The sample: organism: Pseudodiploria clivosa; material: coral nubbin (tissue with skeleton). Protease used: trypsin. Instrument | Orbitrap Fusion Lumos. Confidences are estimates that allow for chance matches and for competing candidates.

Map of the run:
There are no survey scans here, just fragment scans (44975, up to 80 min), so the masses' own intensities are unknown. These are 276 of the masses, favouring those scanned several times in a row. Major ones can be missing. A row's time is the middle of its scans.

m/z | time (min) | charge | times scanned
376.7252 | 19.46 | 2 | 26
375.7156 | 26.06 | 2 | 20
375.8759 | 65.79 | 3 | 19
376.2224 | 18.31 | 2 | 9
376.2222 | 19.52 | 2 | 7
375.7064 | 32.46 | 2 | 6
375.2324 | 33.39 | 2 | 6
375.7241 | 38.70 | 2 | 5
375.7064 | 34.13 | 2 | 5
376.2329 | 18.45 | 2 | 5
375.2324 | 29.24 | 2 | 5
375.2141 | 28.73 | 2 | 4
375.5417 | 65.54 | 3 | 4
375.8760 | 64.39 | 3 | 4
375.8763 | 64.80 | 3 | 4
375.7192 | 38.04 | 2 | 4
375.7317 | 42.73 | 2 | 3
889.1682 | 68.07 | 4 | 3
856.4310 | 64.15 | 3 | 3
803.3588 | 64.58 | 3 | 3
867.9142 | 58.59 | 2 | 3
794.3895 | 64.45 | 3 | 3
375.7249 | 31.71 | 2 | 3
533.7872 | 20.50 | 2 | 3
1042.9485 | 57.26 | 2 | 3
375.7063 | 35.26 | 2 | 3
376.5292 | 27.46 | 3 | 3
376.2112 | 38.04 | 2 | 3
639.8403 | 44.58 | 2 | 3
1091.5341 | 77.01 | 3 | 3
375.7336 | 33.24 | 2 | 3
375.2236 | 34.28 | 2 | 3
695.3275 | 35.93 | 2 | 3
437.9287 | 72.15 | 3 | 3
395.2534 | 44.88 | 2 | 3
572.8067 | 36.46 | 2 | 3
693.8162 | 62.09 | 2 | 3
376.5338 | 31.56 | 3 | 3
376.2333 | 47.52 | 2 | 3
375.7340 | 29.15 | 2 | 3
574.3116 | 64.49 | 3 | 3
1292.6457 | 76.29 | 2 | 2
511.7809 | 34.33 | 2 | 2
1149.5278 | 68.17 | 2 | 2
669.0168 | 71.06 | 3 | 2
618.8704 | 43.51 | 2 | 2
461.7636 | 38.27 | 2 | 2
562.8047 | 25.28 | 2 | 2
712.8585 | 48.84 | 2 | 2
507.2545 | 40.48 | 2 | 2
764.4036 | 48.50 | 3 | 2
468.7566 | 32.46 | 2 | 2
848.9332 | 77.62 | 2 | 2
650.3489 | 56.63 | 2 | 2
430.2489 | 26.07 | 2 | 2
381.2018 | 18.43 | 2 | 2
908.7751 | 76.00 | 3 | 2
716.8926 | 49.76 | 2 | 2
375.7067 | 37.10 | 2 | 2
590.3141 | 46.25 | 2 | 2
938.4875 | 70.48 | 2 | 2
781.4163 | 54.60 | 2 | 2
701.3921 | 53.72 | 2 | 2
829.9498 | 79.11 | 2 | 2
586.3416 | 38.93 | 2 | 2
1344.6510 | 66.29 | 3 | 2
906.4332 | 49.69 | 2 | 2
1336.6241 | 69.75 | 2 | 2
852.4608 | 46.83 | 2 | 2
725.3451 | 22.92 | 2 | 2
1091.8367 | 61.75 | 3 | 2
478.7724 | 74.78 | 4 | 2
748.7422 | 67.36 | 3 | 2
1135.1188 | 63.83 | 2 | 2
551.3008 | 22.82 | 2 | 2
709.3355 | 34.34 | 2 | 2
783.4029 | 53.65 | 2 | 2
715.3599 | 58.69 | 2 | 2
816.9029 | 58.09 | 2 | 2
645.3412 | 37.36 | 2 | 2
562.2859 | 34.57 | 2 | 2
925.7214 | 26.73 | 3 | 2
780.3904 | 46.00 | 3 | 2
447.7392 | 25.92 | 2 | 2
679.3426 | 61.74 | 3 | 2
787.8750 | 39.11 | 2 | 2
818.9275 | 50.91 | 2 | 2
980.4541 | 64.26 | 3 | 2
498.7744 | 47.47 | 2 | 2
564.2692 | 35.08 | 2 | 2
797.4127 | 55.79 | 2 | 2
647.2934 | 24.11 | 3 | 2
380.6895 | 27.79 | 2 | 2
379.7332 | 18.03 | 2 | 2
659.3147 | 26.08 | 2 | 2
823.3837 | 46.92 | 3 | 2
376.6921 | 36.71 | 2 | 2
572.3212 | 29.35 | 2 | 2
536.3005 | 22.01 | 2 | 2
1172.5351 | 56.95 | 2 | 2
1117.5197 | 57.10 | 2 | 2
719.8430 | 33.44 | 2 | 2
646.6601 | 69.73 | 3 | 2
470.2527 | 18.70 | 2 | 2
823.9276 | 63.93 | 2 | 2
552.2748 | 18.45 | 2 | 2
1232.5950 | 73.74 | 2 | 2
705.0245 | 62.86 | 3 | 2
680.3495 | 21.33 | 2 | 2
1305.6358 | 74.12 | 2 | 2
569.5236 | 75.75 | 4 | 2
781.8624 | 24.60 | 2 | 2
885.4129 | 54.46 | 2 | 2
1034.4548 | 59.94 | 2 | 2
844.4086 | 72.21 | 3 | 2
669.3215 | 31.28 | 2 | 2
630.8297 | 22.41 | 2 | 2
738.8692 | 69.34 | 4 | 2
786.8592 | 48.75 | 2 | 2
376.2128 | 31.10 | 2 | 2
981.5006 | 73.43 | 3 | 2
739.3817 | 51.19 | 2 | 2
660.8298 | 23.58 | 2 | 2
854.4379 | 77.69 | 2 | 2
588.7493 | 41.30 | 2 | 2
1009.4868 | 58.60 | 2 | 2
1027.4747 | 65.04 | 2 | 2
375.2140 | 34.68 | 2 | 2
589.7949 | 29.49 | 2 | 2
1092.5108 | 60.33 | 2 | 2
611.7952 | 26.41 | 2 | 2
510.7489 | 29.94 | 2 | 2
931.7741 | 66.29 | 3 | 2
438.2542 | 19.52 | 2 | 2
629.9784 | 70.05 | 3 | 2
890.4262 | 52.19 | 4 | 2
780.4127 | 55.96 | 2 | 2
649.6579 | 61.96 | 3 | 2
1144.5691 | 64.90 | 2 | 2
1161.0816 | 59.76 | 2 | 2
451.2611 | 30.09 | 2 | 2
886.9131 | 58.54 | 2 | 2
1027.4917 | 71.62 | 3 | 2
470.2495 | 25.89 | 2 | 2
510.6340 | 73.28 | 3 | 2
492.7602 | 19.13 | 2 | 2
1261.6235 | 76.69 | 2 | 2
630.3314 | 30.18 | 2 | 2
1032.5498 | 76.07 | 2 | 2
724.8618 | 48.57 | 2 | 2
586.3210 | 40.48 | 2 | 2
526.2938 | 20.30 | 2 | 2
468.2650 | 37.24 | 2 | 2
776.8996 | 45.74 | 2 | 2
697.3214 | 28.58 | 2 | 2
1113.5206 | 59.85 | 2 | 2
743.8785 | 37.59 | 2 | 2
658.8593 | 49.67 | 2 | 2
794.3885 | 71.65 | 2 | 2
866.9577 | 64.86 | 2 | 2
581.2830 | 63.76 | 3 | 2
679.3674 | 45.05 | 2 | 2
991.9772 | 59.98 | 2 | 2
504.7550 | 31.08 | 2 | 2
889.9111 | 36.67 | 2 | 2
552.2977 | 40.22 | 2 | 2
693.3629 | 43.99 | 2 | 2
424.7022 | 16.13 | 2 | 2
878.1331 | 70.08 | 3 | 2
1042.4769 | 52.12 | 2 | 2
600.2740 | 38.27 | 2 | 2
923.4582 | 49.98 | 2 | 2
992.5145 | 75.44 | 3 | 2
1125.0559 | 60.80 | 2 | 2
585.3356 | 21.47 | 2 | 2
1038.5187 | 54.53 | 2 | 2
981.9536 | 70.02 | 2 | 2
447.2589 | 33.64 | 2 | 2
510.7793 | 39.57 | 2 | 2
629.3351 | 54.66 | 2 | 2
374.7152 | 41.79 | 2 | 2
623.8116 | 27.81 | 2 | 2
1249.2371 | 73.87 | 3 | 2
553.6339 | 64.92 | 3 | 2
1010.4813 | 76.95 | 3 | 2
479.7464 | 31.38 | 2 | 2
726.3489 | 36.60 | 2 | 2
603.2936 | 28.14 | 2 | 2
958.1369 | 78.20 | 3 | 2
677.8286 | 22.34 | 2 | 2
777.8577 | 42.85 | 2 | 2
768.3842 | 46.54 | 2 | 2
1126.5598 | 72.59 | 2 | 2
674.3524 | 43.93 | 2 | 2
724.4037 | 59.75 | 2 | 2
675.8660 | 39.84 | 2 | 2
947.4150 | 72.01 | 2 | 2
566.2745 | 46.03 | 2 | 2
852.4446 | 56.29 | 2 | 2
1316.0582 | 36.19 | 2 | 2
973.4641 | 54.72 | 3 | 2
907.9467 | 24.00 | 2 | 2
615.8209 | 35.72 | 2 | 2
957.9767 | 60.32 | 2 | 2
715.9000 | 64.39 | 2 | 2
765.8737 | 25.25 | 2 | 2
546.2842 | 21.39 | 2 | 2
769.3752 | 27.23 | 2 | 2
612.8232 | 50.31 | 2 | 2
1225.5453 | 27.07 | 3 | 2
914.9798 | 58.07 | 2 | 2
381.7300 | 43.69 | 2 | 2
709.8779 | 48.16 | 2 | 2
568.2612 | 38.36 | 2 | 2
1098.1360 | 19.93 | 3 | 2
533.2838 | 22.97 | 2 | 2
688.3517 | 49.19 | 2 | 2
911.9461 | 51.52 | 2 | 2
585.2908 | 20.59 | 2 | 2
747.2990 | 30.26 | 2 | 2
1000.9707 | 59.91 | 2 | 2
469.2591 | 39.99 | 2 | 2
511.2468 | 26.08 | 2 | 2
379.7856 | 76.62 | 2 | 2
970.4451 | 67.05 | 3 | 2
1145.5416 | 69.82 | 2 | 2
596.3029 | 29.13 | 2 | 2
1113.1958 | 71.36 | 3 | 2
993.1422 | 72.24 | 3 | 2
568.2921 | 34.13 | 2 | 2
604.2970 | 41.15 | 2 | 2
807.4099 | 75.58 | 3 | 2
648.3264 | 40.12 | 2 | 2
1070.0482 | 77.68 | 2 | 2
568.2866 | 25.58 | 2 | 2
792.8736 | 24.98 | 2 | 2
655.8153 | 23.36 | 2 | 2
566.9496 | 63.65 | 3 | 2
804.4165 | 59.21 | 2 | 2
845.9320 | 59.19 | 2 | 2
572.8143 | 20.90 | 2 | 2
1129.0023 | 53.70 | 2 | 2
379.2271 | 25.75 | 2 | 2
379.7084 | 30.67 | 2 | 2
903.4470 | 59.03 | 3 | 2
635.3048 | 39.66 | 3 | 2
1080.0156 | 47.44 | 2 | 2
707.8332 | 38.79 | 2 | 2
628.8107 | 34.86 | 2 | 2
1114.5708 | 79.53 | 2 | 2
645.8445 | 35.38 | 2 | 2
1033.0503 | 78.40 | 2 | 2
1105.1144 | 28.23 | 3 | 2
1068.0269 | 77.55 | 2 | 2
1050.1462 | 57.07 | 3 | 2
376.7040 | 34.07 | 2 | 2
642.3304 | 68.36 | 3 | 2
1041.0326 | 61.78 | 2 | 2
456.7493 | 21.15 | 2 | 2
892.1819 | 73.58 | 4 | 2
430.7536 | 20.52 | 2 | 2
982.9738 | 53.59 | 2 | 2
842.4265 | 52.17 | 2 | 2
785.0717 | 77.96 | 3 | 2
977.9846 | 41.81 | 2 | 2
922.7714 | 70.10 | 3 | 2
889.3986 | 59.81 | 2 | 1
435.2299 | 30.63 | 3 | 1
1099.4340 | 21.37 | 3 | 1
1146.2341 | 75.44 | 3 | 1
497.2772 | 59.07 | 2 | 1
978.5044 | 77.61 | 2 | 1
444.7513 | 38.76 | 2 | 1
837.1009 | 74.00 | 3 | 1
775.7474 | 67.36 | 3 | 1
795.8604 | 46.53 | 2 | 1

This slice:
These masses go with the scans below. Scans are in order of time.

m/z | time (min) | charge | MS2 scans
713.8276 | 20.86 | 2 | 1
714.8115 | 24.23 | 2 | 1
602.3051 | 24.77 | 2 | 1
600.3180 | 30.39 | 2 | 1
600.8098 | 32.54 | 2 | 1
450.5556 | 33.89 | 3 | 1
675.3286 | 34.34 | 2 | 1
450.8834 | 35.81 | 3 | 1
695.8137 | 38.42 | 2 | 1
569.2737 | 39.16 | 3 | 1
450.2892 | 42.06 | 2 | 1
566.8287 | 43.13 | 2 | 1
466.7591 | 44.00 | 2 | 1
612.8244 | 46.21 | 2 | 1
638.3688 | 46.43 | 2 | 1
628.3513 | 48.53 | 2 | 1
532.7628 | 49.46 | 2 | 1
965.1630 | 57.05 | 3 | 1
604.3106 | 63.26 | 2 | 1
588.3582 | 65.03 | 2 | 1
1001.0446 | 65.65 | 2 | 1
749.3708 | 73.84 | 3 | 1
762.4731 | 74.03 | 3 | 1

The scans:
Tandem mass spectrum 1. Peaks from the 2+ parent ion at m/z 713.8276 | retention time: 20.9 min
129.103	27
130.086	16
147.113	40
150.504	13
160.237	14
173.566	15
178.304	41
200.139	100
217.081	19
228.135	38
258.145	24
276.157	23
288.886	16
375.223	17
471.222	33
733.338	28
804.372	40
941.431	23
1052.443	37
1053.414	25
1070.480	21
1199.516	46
Marked peaks: a2 at 200.139, y10 at 1199.516, y1 at 147.113, y7 at 804.372, b2 at 228.135, b9 at 1052.443, y8++ at 471.222, y6 at 733.338, y1-H2O at 129.103, y2-H2O at 258.145, y2 at 276.157, y8 at 941.431, y9 at 1070.480, y3 at 375.223, y1-NH3 at 130.086
Matches:
* NIEEHANEDVEK, probability 99%

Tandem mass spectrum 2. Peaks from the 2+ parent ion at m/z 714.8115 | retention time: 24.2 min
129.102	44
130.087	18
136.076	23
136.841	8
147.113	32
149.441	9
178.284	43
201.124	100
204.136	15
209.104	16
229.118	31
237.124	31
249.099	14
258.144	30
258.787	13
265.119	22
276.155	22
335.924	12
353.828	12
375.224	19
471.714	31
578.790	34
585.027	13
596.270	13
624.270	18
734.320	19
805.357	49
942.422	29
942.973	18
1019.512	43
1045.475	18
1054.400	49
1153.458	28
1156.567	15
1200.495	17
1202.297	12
Against scan 1, the neutral mass is about 1.97 Da heavier. Recurring here: scan 1's y1, y2 and y3. Shifted by that mass: that scan's b9 to 1054.400.
Marked peaks: a2 at 201.124, y7 at 805.357, b9 at 1054.400, y1-H2O at 129.102, y1 at 147.113, y8++ at 471.714, b2 at 229.118, y2-H2O at 258.144, y8 at 942.422, b10 at 1153.458, y2 at 276.155, y6 at 734.320, y3 at 375.224, y1-NH3 at 130.087, b5 at 624.270, y10 at 1200.495, int(HA) at 209.104, a5 at 596.270
Matches:
* N[Deamidated]IEEHAN[Deamidated]EDVEK, probability 98%

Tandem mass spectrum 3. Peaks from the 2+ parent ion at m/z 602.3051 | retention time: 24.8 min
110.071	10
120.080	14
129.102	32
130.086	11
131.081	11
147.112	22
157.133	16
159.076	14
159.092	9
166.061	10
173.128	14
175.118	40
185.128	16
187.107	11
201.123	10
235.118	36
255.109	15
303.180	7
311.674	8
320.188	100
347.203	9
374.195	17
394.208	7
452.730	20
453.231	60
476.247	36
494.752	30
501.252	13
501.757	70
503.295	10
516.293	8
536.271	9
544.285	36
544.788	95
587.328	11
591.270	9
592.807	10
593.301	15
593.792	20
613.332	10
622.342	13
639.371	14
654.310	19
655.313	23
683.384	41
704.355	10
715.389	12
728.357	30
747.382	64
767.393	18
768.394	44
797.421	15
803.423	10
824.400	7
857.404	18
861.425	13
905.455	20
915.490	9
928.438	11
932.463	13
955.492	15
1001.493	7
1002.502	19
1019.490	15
Marked peaks: y9++ at 544.788, y1 at 175.118, y4 at 476.247, b6 at 728.357, precursor-NH3++ at 593.792, b7 at 857.404, b2-NH3 at 255.109, precursor-H2O++ at 593.301, y8 at 932.463, b8 at 928.438, b5 at 613.332, y7 at 803.423, y6 at 704.355, y9-NH3++ at 536.271, y5 at 591.270, y3 at 347.203
Matches:
* N[Deamidated]REVLDEATR, probability 99%

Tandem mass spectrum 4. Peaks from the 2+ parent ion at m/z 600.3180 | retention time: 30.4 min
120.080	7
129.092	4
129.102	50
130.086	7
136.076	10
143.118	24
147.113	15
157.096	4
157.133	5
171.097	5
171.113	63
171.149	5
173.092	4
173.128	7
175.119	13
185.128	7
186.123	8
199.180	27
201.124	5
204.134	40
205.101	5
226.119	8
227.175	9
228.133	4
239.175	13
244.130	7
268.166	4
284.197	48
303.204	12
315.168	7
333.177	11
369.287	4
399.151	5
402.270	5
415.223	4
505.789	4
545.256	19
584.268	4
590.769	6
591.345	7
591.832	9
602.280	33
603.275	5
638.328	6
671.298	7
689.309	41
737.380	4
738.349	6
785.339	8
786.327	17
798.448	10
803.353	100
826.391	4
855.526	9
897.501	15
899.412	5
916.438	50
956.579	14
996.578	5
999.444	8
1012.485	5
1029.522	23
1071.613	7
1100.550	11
Marked peaks: y8 at 803.353, b2 at 171.113, y9 at 916.438, y1-H2O at 129.102, b3 at 284.197, y7 at 689.309, y2 at 204.134, y6 at 602.280, int(LI-CO) at 199.180, a2 at 143.118, y10 at 1029.522, y5 at 545.256, y8-NH3 at 786.327, y1 at 147.113, y3 at 333.177, y11 at 1100.550, int(LI) at 227.175, y2-H2O at 186.123, y8-H2O at 785.339, y7-H2O at 671.298, y3-H2O at 315.168, int(AL) at 185.128, y1-NH3 at 130.086, int(AL-CO) at 157.133, y9-NH3 at 899.412, y10-NH3 at 1012.485, int(GPDE) at 399.151, int(IN) at 228.133, y6-H2O at 584.268
Matches:
* VALINSGPDEGK, probability 99%

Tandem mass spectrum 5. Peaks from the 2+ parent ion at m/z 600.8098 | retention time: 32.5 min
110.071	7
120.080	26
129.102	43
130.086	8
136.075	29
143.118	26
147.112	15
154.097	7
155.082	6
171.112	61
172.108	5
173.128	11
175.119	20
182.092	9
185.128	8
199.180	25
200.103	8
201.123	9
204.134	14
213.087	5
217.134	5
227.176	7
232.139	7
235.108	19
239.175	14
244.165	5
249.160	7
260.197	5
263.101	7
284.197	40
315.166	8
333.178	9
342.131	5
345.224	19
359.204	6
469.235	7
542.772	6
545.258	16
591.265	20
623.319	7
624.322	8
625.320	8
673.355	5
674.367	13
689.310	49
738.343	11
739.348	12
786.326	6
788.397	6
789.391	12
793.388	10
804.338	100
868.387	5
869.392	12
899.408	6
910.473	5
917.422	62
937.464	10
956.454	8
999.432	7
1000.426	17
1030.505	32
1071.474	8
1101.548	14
Compared with scan 4, the neutral mass is about 0.98 Da heavier. The peaks in common include scan 4's b2, b3, y1, y2, y3, y5 and y7. Moved by the same mass: that scan's y8 to 804.338, y9 to 917.422, y10 to 1030.505, y11 to 1101.548.
Marked peaks: y8 at 804.338, y9 at 917.422, b2 at 171.112, y7 at 689.310, y1-H2O at 129.102, b3 at 284.197, y10 at 1030.505, a2 at 143.118, int(LI-CO) at 199.180, y5 at 545.258, y1 at 147.112, y11 at 1101.548, y2 at 204.134, y3 at 333.178, y3-H2O at 315.166, int(AL) at 185.128, y1-NH3 at 130.086, int(LI) at 227.176, int(GP) at 155.082, y8-H2O at 786.326, y9-H2O at 899.408, int(PD) at 213.087, int(PDE) at 342.131
Matches:
* VALIN[Deamidated]SGPDEGK, probability 99%

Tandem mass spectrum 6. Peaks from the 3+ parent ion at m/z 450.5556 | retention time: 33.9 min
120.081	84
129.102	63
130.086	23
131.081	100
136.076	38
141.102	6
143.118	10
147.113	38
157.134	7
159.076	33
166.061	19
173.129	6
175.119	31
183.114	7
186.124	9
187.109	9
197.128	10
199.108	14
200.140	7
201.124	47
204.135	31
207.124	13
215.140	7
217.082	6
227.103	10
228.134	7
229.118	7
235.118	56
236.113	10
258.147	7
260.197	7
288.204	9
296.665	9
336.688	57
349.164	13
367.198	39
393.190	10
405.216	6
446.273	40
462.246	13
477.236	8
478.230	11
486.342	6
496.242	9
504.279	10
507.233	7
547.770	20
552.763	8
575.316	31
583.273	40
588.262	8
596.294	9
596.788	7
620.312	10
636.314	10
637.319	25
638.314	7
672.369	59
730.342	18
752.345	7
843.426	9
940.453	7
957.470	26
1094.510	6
Marked peaks: a2 at 131.081, imm(F) at 120.081, y1-H2O at 129.102, int(PH) at 235.118, y5 at 583.273, y3 at 367.198, imm(Y) at 136.076, y1 at 147.113, b2 at 159.076, y2 at 204.135, y8 at 957.470, y1-NH3 at 130.086, y9++ at 547.770, y6 at 730.342, int(PHNL) at 462.246, int(PH-CO) at 207.124, int(PHN) at 349.164, y4-H2O at 478.230, b6 at 620.312, b4 at 393.190, y4 at 496.242, y2-H2O at 186.124, y7 at 843.426, y10++ at 596.294, y2-NH3 at 187.109, int(LFSE) at 477.236, a3 at 228.134, b5 at 507.233, int(SE) at 217.082
Matches:
* SAPHNLFSEYGK, probability 99%

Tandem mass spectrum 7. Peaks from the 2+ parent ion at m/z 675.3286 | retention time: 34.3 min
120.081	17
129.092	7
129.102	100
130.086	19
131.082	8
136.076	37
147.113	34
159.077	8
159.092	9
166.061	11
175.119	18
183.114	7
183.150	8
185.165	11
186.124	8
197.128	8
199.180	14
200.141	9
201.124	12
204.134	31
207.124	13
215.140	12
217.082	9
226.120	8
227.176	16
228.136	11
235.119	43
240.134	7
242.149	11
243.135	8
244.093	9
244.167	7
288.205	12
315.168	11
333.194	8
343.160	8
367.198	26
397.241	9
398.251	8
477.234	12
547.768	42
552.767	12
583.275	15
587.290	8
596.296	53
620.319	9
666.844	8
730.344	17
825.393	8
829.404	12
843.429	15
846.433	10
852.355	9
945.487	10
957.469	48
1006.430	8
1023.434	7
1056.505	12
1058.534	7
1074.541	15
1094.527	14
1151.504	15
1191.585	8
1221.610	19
Same neutral mass as scan 6, at another charge and at about the same time. Recurring here: scan 6's y2, y3, y5, y6, y7, y8, y9++ and y10++.
Marked peaks: y1-H2O at 129.102, y10++ at 596.296, y8 at 957.469, int(PH) at 235.119, y9++ at 547.768, imm(Y) at 136.076, y1 at 147.113, y2 at 204.134, y3 at 367.198, y1-NH3 at 130.086, imm(F) at 120.081, y6 at 730.344, y5 at 583.275, y7 at 843.429, y9 at 1094.527, int(PH-CO) at 207.124, int(LFSE) at 477.234, a3 at 228.136, b6 at 620.319, int(SE) at 217.082, a2 at 131.082, y10 at 1191.585, y2-H2O at 186.124, b2 at 159.077, y10-H2O++ at 587.290
Matches:
* SAPHNLFSEYGK, probability 99%

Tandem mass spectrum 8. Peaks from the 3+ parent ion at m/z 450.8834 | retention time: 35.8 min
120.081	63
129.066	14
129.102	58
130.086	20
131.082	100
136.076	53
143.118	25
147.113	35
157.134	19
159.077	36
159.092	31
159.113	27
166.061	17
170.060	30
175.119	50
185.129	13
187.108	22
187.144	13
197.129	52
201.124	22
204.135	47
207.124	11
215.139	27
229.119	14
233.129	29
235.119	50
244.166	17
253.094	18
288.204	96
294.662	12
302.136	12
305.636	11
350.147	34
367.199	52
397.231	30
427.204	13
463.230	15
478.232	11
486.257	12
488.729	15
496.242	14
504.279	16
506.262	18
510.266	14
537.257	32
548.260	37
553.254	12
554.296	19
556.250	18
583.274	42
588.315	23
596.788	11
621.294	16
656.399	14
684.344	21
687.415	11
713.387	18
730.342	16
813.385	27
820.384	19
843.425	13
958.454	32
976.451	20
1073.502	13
Against scan 6, this peptide measures about 0.98 Da heavier. Shared peaks include that scan's b2, y1, y2, y3, y4, y5, y6 and y7. Moved by the same mass, divided by the ion's charge: scan 6's y8 to 958.454, y9++ to 548.260, y10++ to 596.788.
Marked peaks: a2 at 131.082, imm(F) at 120.081, y1-H2O at 129.102, imm(Y) at 136.076, y3 at 367.199, y2 at 204.135, y5 at 583.274, y9++ at 548.260, b2 at 159.077, y1 at 147.113, int(PHN[Deamidated]) at 350.147, y8 at 958.454, y2-NH3 at 187.108, y1-NH3 at 130.086, y6 at 730.342, int(PHN[Deamidated]L) at 463.230, y4 at 496.242, y7 at 843.425, y4-H2O at 478.232, y10++ at 596.788
Matches:
* SAPHN[Deamidated]LFSEYGK, probability 99%

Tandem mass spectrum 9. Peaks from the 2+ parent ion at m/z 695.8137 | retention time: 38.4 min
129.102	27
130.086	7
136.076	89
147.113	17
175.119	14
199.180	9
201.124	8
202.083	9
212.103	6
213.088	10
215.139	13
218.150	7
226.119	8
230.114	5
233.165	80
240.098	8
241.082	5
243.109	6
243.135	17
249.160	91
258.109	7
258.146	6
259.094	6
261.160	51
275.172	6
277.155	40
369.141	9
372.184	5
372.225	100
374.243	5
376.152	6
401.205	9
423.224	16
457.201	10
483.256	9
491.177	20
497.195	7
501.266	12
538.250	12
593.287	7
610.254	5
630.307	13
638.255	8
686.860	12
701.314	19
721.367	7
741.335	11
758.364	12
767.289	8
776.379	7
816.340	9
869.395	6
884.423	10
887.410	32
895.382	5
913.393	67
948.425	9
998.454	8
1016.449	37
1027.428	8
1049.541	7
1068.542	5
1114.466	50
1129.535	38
Marked peaks: a2 at 249.160, imm(Y) at 136.076, y7 at 913.393, y9 at 1114.466, b2 at 277.155, y1-H2O at 129.102, int(PDYN[Deamidated]) at 491.177, y5 at 701.314, y1 at 147.113, y3 at 423.224, y4 at 538.250, y7++ at 457.201, y6 at 816.340, int(PDYN[Deamidated]FE) at 767.289, y8 at 1027.428, y1-NH3 at 130.086, y2-H2O at 258.146, int(PDY) at 376.152, y7-H2O at 895.382
Matches:
* YLSNPDYN[Deamidated]FEK, probability 99%

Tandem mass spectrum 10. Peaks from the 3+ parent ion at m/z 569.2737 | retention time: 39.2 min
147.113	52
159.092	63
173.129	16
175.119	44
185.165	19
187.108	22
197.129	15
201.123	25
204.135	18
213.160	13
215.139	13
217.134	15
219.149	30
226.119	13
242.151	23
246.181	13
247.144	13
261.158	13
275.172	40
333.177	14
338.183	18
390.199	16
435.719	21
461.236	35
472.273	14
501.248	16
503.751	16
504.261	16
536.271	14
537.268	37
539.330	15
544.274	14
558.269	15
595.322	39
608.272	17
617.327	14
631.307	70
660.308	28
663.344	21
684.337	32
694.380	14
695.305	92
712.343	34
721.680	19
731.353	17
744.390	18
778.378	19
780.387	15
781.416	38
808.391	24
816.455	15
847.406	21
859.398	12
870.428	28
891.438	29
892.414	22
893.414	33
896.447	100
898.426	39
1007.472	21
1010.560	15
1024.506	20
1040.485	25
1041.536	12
Marked peaks: y7 at 695.305, y7-CH4SO at 631.307, imm(W) at 159.092, y1 at 147.113, y3 at 275.172, b8 at 898.426, y5 at 461.236, b7 at 712.343, a8 at 870.428, b2 at 201.123, y8 at 808.391, y2-NH3 at 187.108, y2 at 204.135, b3 at 338.183, y8-CH4SO at 744.390, y6 at 608.272, b4 at 501.248, a2 at 173.129, y4 at 390.199, b5 at 558.269, y6-CH4SO at 544.274
Matches:
* LSHYGPGWLSM[Oxidation]AN[Deamidated]AGK, probability 99%

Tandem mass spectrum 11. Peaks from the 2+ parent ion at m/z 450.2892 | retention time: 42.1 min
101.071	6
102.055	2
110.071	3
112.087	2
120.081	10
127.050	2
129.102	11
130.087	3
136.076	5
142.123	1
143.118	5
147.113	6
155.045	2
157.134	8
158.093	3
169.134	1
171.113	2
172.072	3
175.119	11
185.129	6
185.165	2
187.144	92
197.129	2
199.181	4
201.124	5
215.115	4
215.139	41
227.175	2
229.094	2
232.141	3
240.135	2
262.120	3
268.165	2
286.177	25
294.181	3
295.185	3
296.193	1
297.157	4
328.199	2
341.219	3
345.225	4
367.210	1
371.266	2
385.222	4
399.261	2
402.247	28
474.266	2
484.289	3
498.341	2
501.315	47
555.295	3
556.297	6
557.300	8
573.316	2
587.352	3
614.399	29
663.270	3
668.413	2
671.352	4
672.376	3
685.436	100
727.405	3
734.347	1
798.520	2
Marked peaks: y7 at 685.436, a2 at 187.144, y5 at 501.315, b2 at 215.139, y6 at 614.399, y4 at 402.247, b3 at 286.177, y1 at 175.119, int(LA-CO) at 157.134, int(LA) at 185.129, int(GL-CO) at 143.118, y3 at 345.225, y4-NH3 at 385.222, y2-NH3 at 215.115, int(AIVG) at 341.219, y1-NH3 at 158.093, y5-NH3 at 484.289, y2 at 232.141, int(GL) at 171.113, y8 at 798.520, y3-NH3 at 328.199, b2-H2O at 197.129, a4 at 371.266, b4 at 399.261, b3-H2O at 268.165, y7-NH3 at 668.413, imm(R-NH3) at 112.087
Matches:
* TLAIVGLGR, probability 99%

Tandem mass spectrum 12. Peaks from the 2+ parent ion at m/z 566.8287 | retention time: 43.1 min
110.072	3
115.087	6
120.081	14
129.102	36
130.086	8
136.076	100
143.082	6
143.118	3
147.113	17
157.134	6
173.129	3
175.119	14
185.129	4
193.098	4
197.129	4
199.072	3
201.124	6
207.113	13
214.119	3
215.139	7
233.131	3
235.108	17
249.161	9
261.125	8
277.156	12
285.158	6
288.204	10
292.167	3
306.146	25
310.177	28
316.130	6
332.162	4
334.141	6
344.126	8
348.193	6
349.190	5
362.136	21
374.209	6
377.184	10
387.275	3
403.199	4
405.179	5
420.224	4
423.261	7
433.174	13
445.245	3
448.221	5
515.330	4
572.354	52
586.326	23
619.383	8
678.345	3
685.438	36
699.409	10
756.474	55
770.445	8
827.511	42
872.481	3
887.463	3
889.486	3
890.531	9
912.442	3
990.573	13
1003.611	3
Marked peaks: imm(Y) at 136.076, y7 at 756.474, y5 at 572.354, y8 at 827.511, y6 at 685.438, b3 at 306.146, int(AY) at 235.108, y1 at 175.119, y9 at 990.573, int(AY-CO) at 207.113, b4 at 377.184, y2 at 288.204, b2 at 143.082, int(GQV) at 285.158, a2 at 115.087, int(AL-CO) at 157.134, b5 at 448.221, a4 at 349.190, int(AL) at 185.129, y4 at 515.330, a5 at 420.224, y3 at 387.275
Matches:
* AAYAALGQVLR, probability 99%

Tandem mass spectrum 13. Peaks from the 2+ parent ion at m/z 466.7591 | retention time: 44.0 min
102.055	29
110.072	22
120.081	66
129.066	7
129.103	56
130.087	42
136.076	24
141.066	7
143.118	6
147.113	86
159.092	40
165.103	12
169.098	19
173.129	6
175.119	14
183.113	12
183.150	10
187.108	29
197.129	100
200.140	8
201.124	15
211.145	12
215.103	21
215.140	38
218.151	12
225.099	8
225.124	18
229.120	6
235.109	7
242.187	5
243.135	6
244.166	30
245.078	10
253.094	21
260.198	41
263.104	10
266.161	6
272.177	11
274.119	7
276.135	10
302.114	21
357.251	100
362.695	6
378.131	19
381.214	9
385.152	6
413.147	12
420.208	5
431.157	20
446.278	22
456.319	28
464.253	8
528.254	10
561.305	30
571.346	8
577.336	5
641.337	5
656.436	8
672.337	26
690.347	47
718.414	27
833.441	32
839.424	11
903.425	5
Marked peaks: y3 at 357.251, y1 at 147.113, imm(F) at 120.081, y1-H2O at 129.103, y1-NH3 at 130.087, y2 at 260.198, y7 at 833.441, a2 at 187.108, y4 at 456.319, y6 at 718.414, b2 at 215.103, int(DFN[Deamidated]) at 378.131, y5 at 571.346, y2-H2O at 242.187
Matches:
* VDFN[Deamidated]VPIK, probability 99%

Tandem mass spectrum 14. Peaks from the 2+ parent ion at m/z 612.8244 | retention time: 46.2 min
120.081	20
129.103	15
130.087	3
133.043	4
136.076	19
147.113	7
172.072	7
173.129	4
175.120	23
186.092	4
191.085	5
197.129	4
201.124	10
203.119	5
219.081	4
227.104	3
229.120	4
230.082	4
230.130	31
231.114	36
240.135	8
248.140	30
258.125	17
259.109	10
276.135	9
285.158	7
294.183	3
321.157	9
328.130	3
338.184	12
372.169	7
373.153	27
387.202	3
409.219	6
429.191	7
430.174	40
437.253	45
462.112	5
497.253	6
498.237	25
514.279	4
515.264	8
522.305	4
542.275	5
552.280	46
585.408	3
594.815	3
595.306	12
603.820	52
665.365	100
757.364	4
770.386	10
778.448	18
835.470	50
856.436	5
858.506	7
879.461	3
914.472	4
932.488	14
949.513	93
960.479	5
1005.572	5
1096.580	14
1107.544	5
Marked peaks: y5 at 665.365, y8 at 949.513, precursor-H2O++ at 603.820, y7 at 835.470, y4 at 552.280, y3 at 437.253, b4-NH3 at 430.174, a2 at 248.140, b3-NH3 at 373.153, y1 at 175.120, imm(F) at 120.081, imm(Y) at 136.076, y6 at 778.448, b2-H2O at 258.125, y9 at 1096.580, y8-NH3 at 932.488, y2 at 338.184, b2-NH3 at 259.109, int(ID-CO) at 201.124, b7-H2O at 770.386, y2-NH3 at 321.157, b2 at 276.135, b4-H2O at 429.191, b3-H2O at 372.169, int(NGI) at 285.158, int(NG) at 172.072, b5-H2O at 542.275, int(ID) at 229.120
Matches:
* QFNGIIDVYR, probability 99%

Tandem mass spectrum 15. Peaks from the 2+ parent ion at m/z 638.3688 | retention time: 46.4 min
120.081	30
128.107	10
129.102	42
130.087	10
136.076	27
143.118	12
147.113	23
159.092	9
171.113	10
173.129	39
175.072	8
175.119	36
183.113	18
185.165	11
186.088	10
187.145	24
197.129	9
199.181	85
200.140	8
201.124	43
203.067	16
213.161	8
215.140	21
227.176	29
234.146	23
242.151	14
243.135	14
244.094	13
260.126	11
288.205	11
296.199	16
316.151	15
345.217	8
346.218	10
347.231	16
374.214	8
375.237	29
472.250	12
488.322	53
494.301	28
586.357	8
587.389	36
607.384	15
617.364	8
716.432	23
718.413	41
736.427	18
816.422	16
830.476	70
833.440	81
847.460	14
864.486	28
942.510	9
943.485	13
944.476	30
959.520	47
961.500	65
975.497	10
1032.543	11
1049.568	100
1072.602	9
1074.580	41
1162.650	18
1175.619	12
Marked peaks: y9 at 1049.568, a2 at 199.181, y1-H2O at 129.102, y6-H2O at 718.413, imm(F) at 120.081, b2 at 227.176, y4 at 494.301, y7 at 864.486, y2 at 234.146, y1 at 147.113, y6 at 736.427, y10 at 1162.650, y3 at 347.231, y5 at 607.384, y7-NH3 at 847.460, y9-NH3 at 1032.543, y1-NH3 at 130.087
Matches:
* ILGQQELFLSK, probability 99%

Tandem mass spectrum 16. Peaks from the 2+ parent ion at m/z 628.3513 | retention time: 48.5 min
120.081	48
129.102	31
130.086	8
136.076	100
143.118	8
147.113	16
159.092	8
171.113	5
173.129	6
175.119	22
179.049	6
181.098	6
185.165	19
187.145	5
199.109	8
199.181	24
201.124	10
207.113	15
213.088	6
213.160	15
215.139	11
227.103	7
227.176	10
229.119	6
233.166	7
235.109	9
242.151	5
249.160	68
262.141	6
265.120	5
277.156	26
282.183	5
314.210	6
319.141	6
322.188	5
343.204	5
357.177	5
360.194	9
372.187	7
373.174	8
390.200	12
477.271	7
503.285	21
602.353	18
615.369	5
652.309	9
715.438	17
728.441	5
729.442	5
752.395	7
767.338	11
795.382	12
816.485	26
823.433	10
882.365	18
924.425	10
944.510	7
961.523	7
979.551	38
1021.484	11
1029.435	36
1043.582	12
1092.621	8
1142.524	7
Marked peaks: imm(Y) at 136.076, a2 at 249.160, y8 at 979.551, y1-H2O at 129.102, b2 at 277.156, y7 at 816.485, y4 at 503.285, int(LV-CO) at 185.165, y5 at 602.353, y6 at 715.438, y1 at 147.113, int(LV) at 213.160, y3 at 390.200, int(TL) at 215.139, y1-NH3 at 130.086, y3-NH3 at 373.174, y3-H2O at 372.187, int(YTLV) at 477.271, y2 at 262.141, int(TLV) at 314.210, int(TL-CO) at 187.145, int(IQD) at 357.177, int(IQ) at 242.151, int(YT) at 265.120
Matches:
* YLYTLVIQDK, probability 99%

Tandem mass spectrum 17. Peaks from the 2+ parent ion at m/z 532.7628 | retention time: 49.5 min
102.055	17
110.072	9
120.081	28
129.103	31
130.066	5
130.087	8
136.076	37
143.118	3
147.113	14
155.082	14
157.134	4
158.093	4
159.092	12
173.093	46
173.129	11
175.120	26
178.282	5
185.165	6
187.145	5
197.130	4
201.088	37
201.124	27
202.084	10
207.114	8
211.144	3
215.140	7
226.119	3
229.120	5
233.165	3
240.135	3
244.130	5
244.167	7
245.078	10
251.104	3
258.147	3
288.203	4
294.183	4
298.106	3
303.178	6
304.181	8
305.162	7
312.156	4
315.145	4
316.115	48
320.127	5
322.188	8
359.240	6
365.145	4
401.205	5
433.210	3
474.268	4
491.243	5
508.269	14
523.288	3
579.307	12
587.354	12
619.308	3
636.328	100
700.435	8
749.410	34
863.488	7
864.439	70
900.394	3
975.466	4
Marked peaks: y5 at 636.328, y7 at 864.439, b3 at 316.115, a2 at 173.093, b2 at 201.088, y6 at 749.410, imm(F) at 120.081, int(DI-CO) at 201.124, y1 at 175.120, imm(E) at 102.055, y3 at 508.269, y4 at 579.307, imm(W) at 159.092, int(ED) at 245.078, y2 at 322.188, y2-NH3 at 305.162, int(DI) at 229.120, y3-NH3 at 491.243, y8-H2O at 975.466, int(GAW) at 315.145, y1-NH3 at 158.093, b3-H2O at 298.106
Matches:
* AEDIGAWFR, probability 99%

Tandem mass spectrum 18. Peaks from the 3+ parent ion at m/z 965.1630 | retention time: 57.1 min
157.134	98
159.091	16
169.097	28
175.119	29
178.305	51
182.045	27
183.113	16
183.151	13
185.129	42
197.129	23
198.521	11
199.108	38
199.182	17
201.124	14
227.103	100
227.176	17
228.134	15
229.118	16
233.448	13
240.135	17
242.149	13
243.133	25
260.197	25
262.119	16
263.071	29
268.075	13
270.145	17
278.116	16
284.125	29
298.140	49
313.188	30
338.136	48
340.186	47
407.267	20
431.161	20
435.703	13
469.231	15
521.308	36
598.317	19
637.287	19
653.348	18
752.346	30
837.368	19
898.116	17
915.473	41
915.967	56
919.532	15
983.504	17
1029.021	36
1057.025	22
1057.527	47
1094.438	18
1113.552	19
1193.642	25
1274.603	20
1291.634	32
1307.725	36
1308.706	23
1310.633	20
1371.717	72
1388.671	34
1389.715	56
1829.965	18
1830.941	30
Marked peaks: a2 at 157.134, y17++ 13C at 915.967, int(PEL) at 340.186, y20++ 13C at 1057.527, b2 at 185.129, y17++ at 915.473, y4 at 521.308, b3 at 313.188, int(EGP) at 284.125, y11 at 1193.642, y2 at 260.197, y20++ at 1057.025, y3 at 407.267, int(PELE) at 469.231
Matches:
* AIQPELEGPEPVTSHDSSTNGLINFIK, probability 90%

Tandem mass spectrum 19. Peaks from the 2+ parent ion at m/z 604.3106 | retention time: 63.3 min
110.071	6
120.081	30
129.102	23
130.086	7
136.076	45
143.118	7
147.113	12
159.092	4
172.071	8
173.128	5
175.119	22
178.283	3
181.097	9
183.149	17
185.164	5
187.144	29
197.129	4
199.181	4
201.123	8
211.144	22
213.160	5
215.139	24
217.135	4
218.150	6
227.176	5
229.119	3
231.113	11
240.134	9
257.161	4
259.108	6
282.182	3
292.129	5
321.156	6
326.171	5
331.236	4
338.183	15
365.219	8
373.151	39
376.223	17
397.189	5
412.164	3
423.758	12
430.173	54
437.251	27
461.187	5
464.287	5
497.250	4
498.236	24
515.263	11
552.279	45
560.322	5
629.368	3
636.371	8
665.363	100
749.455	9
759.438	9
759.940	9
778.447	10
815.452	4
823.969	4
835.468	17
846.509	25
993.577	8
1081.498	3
Compared with scan 14, the neutral mass is about 17.03 Da lighter. Recurring here: scan 14's y1, y2, y3, y4, y5, y6 and y7. Shifted by that mass: that scan's b2 to 259.108.
Marked peaks: y5 at 665.363, b4 at 430.173, y4 at 552.279, imm(Y) at 136.076, b3 at 373.151, imm(F) at 120.081, y3 at 437.251, y1 at 175.119, y7 at 835.468, y2 at 338.183, a2 at 231.113, y6 at 778.447, int(NG) at 172.071, int(ID-CO) at 201.123, b2 at 259.108, y2-NH3 at 321.156, int(II) at 227.176, int(II-CO) at 199.181, b4-H2O at 412.164, int(ID) at 229.119
Matches:
* [Gln->pyro-Glu]-QFNGIIDVYR, probability 99%

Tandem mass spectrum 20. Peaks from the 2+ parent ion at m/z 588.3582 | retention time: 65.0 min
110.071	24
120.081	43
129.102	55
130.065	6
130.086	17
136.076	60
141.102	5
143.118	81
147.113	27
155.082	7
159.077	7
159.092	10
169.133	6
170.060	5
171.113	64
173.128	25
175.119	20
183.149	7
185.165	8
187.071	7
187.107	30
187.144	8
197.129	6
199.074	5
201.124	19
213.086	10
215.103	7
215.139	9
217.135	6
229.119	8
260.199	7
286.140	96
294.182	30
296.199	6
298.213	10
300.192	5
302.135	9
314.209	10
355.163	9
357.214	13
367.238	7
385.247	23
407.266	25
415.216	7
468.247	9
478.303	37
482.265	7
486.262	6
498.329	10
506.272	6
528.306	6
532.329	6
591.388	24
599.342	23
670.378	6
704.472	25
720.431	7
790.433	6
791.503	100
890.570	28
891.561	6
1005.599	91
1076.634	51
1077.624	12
Marked peaks: y7 at 791.503, b3 at 286.140, y9 at 1005.599, a2 at 143.118, b2 at 171.113, y1-H2O at 129.102, y10 at 1076.634, imm(F) at 120.081, y4 at 478.303, int(VS) at 187.107, y2 at 294.182, y8 at 890.570, y1 at 147.113, int(SL-CO) at 173.128, y3 at 407.266, y6 at 704.472, y5 at 591.388, int(SLLA) at 385.247, int(SL) at 201.124, y1-NH3 at 130.086, int(LLA) at 298.213, int(SLL) at 314.209, int(N[Deamidated]VS) at 302.135, int(N[Deamidated]V) at 215.103, int(AN[Deamidated]-CO) at 159.077, int(AN[Deamidated]) at 187.071, int(N[Deamidated]VSL) at 415.216, y5++ at 296.199, int(VSL) at 300.192
Matches:
* VAN[Deamidated]VSLLALFK, probability 99%

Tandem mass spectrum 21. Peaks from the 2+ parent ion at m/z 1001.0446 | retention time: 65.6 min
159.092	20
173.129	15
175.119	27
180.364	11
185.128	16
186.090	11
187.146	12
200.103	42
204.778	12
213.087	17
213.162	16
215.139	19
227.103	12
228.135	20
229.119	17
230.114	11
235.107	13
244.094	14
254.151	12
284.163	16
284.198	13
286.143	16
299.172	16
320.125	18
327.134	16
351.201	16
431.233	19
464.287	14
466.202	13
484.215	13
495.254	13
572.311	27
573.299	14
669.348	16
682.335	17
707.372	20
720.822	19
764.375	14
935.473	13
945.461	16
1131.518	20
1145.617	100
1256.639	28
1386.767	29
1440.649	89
Marked peaks: y10 at 1145.617, y12 at 1386.767, y11-NH3 at 1256.639, y6 at 707.372, y3 at 351.201, int(QIG) at 299.172, y4 at 464.287, y8 at 935.473, b7-H2O at 484.215, b3 at 186.090, int(ASA) at 230.114
Matches:
* AGGSASALLQPLLDN[Deamidated]QIGFK, probability 75%
* AGGSASALLQPLLDNQ[Deamidated]IGFK, probability 15%

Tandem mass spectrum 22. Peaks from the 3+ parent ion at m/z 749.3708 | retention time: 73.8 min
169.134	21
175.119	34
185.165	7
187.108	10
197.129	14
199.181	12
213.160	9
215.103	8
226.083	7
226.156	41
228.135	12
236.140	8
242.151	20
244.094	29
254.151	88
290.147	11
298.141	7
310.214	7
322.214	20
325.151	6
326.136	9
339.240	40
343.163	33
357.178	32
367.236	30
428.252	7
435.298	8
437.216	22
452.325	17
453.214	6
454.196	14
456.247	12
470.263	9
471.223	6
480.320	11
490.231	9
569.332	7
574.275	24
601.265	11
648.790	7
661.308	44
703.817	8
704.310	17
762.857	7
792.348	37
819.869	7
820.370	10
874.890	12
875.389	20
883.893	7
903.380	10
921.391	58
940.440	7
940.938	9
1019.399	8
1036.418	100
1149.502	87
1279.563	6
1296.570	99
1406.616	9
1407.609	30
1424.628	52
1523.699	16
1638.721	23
Marked peaks: none
Matches: none found

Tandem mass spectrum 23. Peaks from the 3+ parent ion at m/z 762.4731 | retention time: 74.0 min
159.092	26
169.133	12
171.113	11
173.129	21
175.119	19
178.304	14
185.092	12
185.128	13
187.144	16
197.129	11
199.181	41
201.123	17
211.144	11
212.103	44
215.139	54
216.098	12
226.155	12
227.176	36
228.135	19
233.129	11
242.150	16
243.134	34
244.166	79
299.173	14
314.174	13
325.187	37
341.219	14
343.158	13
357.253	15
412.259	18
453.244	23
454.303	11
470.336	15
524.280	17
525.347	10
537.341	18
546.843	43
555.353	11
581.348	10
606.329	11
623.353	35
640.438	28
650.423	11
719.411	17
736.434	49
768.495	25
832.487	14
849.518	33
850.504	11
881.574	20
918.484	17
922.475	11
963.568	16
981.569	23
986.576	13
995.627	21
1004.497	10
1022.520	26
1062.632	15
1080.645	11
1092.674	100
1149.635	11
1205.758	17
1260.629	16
Marked peaks: y10 at 1092.674, y2 at 244.166, int(TI) at 215.139, int(PN) at 212.103, y10++ at 546.843, a2 at 199.181, int(LPN) at 325.187, b2 at 227.176, int(PNIQAV) at 623.353, b9-H2O at 849.518, y6 at 640.438, y7 at 768.495, b11 at 981.569, int(PNIQ) at 453.244, int(VT-CO) at 173.129, y9 at 995.627, y8 at 881.574, int(NI) at 228.135, b6-H2O at 537.341, y11 at 1205.758, int(PNIQA) at 524.280, int(VT) at 201.123, int(TI-CO) at 187.144, b11-H2O at 963.568, int(IQ) at 242.150, y3 at 357.253, b12-H2O at 1062.632, y4 at 470.336, int(LAGV) at 341.219, int(QAV) at 299.173, int(LA) at 185.128, y2-H2O at 226.155, int(LP) at 211.144, b6 at 555.353, b12 at 1080.645, b7-H2O at 650.423, b9-NH3 at 850.504, int(AV) at 171.113, b5 at 454.303, int(TI-H2O) at 197.129
Matches:
* LLAGVTIAQGGVLPNIQAVLLPK, probability 99%

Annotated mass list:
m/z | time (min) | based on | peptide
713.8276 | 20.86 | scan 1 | NIEEHANEDVEK
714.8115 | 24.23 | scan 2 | N[Deamidated]IEEHAN[Deamidated]EDVEK
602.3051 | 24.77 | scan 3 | N[Deamidated]REVLDEATR
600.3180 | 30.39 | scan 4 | VALINSGPDEGK
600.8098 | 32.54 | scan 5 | VALIN[Deamidated]SGPDEGK
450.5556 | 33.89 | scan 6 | SAPHNLFSEYGK
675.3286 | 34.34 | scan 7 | SAPHNLFSEYGK
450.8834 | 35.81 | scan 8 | SAPHN[Deamidated]LFSEYGK
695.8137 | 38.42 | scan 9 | YLSNPDYN[Deamidated]FEK
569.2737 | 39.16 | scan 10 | LSHYGPGWLSM[Oxidation]AN[Deamidated]AGK
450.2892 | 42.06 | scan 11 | TLAIVGLGR
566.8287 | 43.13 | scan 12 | AAYAALGQVLR
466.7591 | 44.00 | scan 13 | VDFN[Deamidated]VPIK
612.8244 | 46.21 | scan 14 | QFNGIIDVYR
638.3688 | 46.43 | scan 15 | ILGQQELFLSK
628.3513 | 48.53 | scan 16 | YLYTLVIQDK
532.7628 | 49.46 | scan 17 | AEDIGAWFR
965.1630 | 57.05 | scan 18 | AIQPELEGPEPVTSHDSSTNGLINFIK
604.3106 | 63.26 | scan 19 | [Gln->pyro-Glu]-QFNGIIDVYR
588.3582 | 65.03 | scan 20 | VAN[Deamidated]VSLLALFK
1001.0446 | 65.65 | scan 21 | AGGSASALLQPLLDN[Deamidated]QIGFK (site uncertain)
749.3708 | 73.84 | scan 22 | no label
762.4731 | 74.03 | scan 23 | LLAGVTIAQGGVLPNIQAVLLPK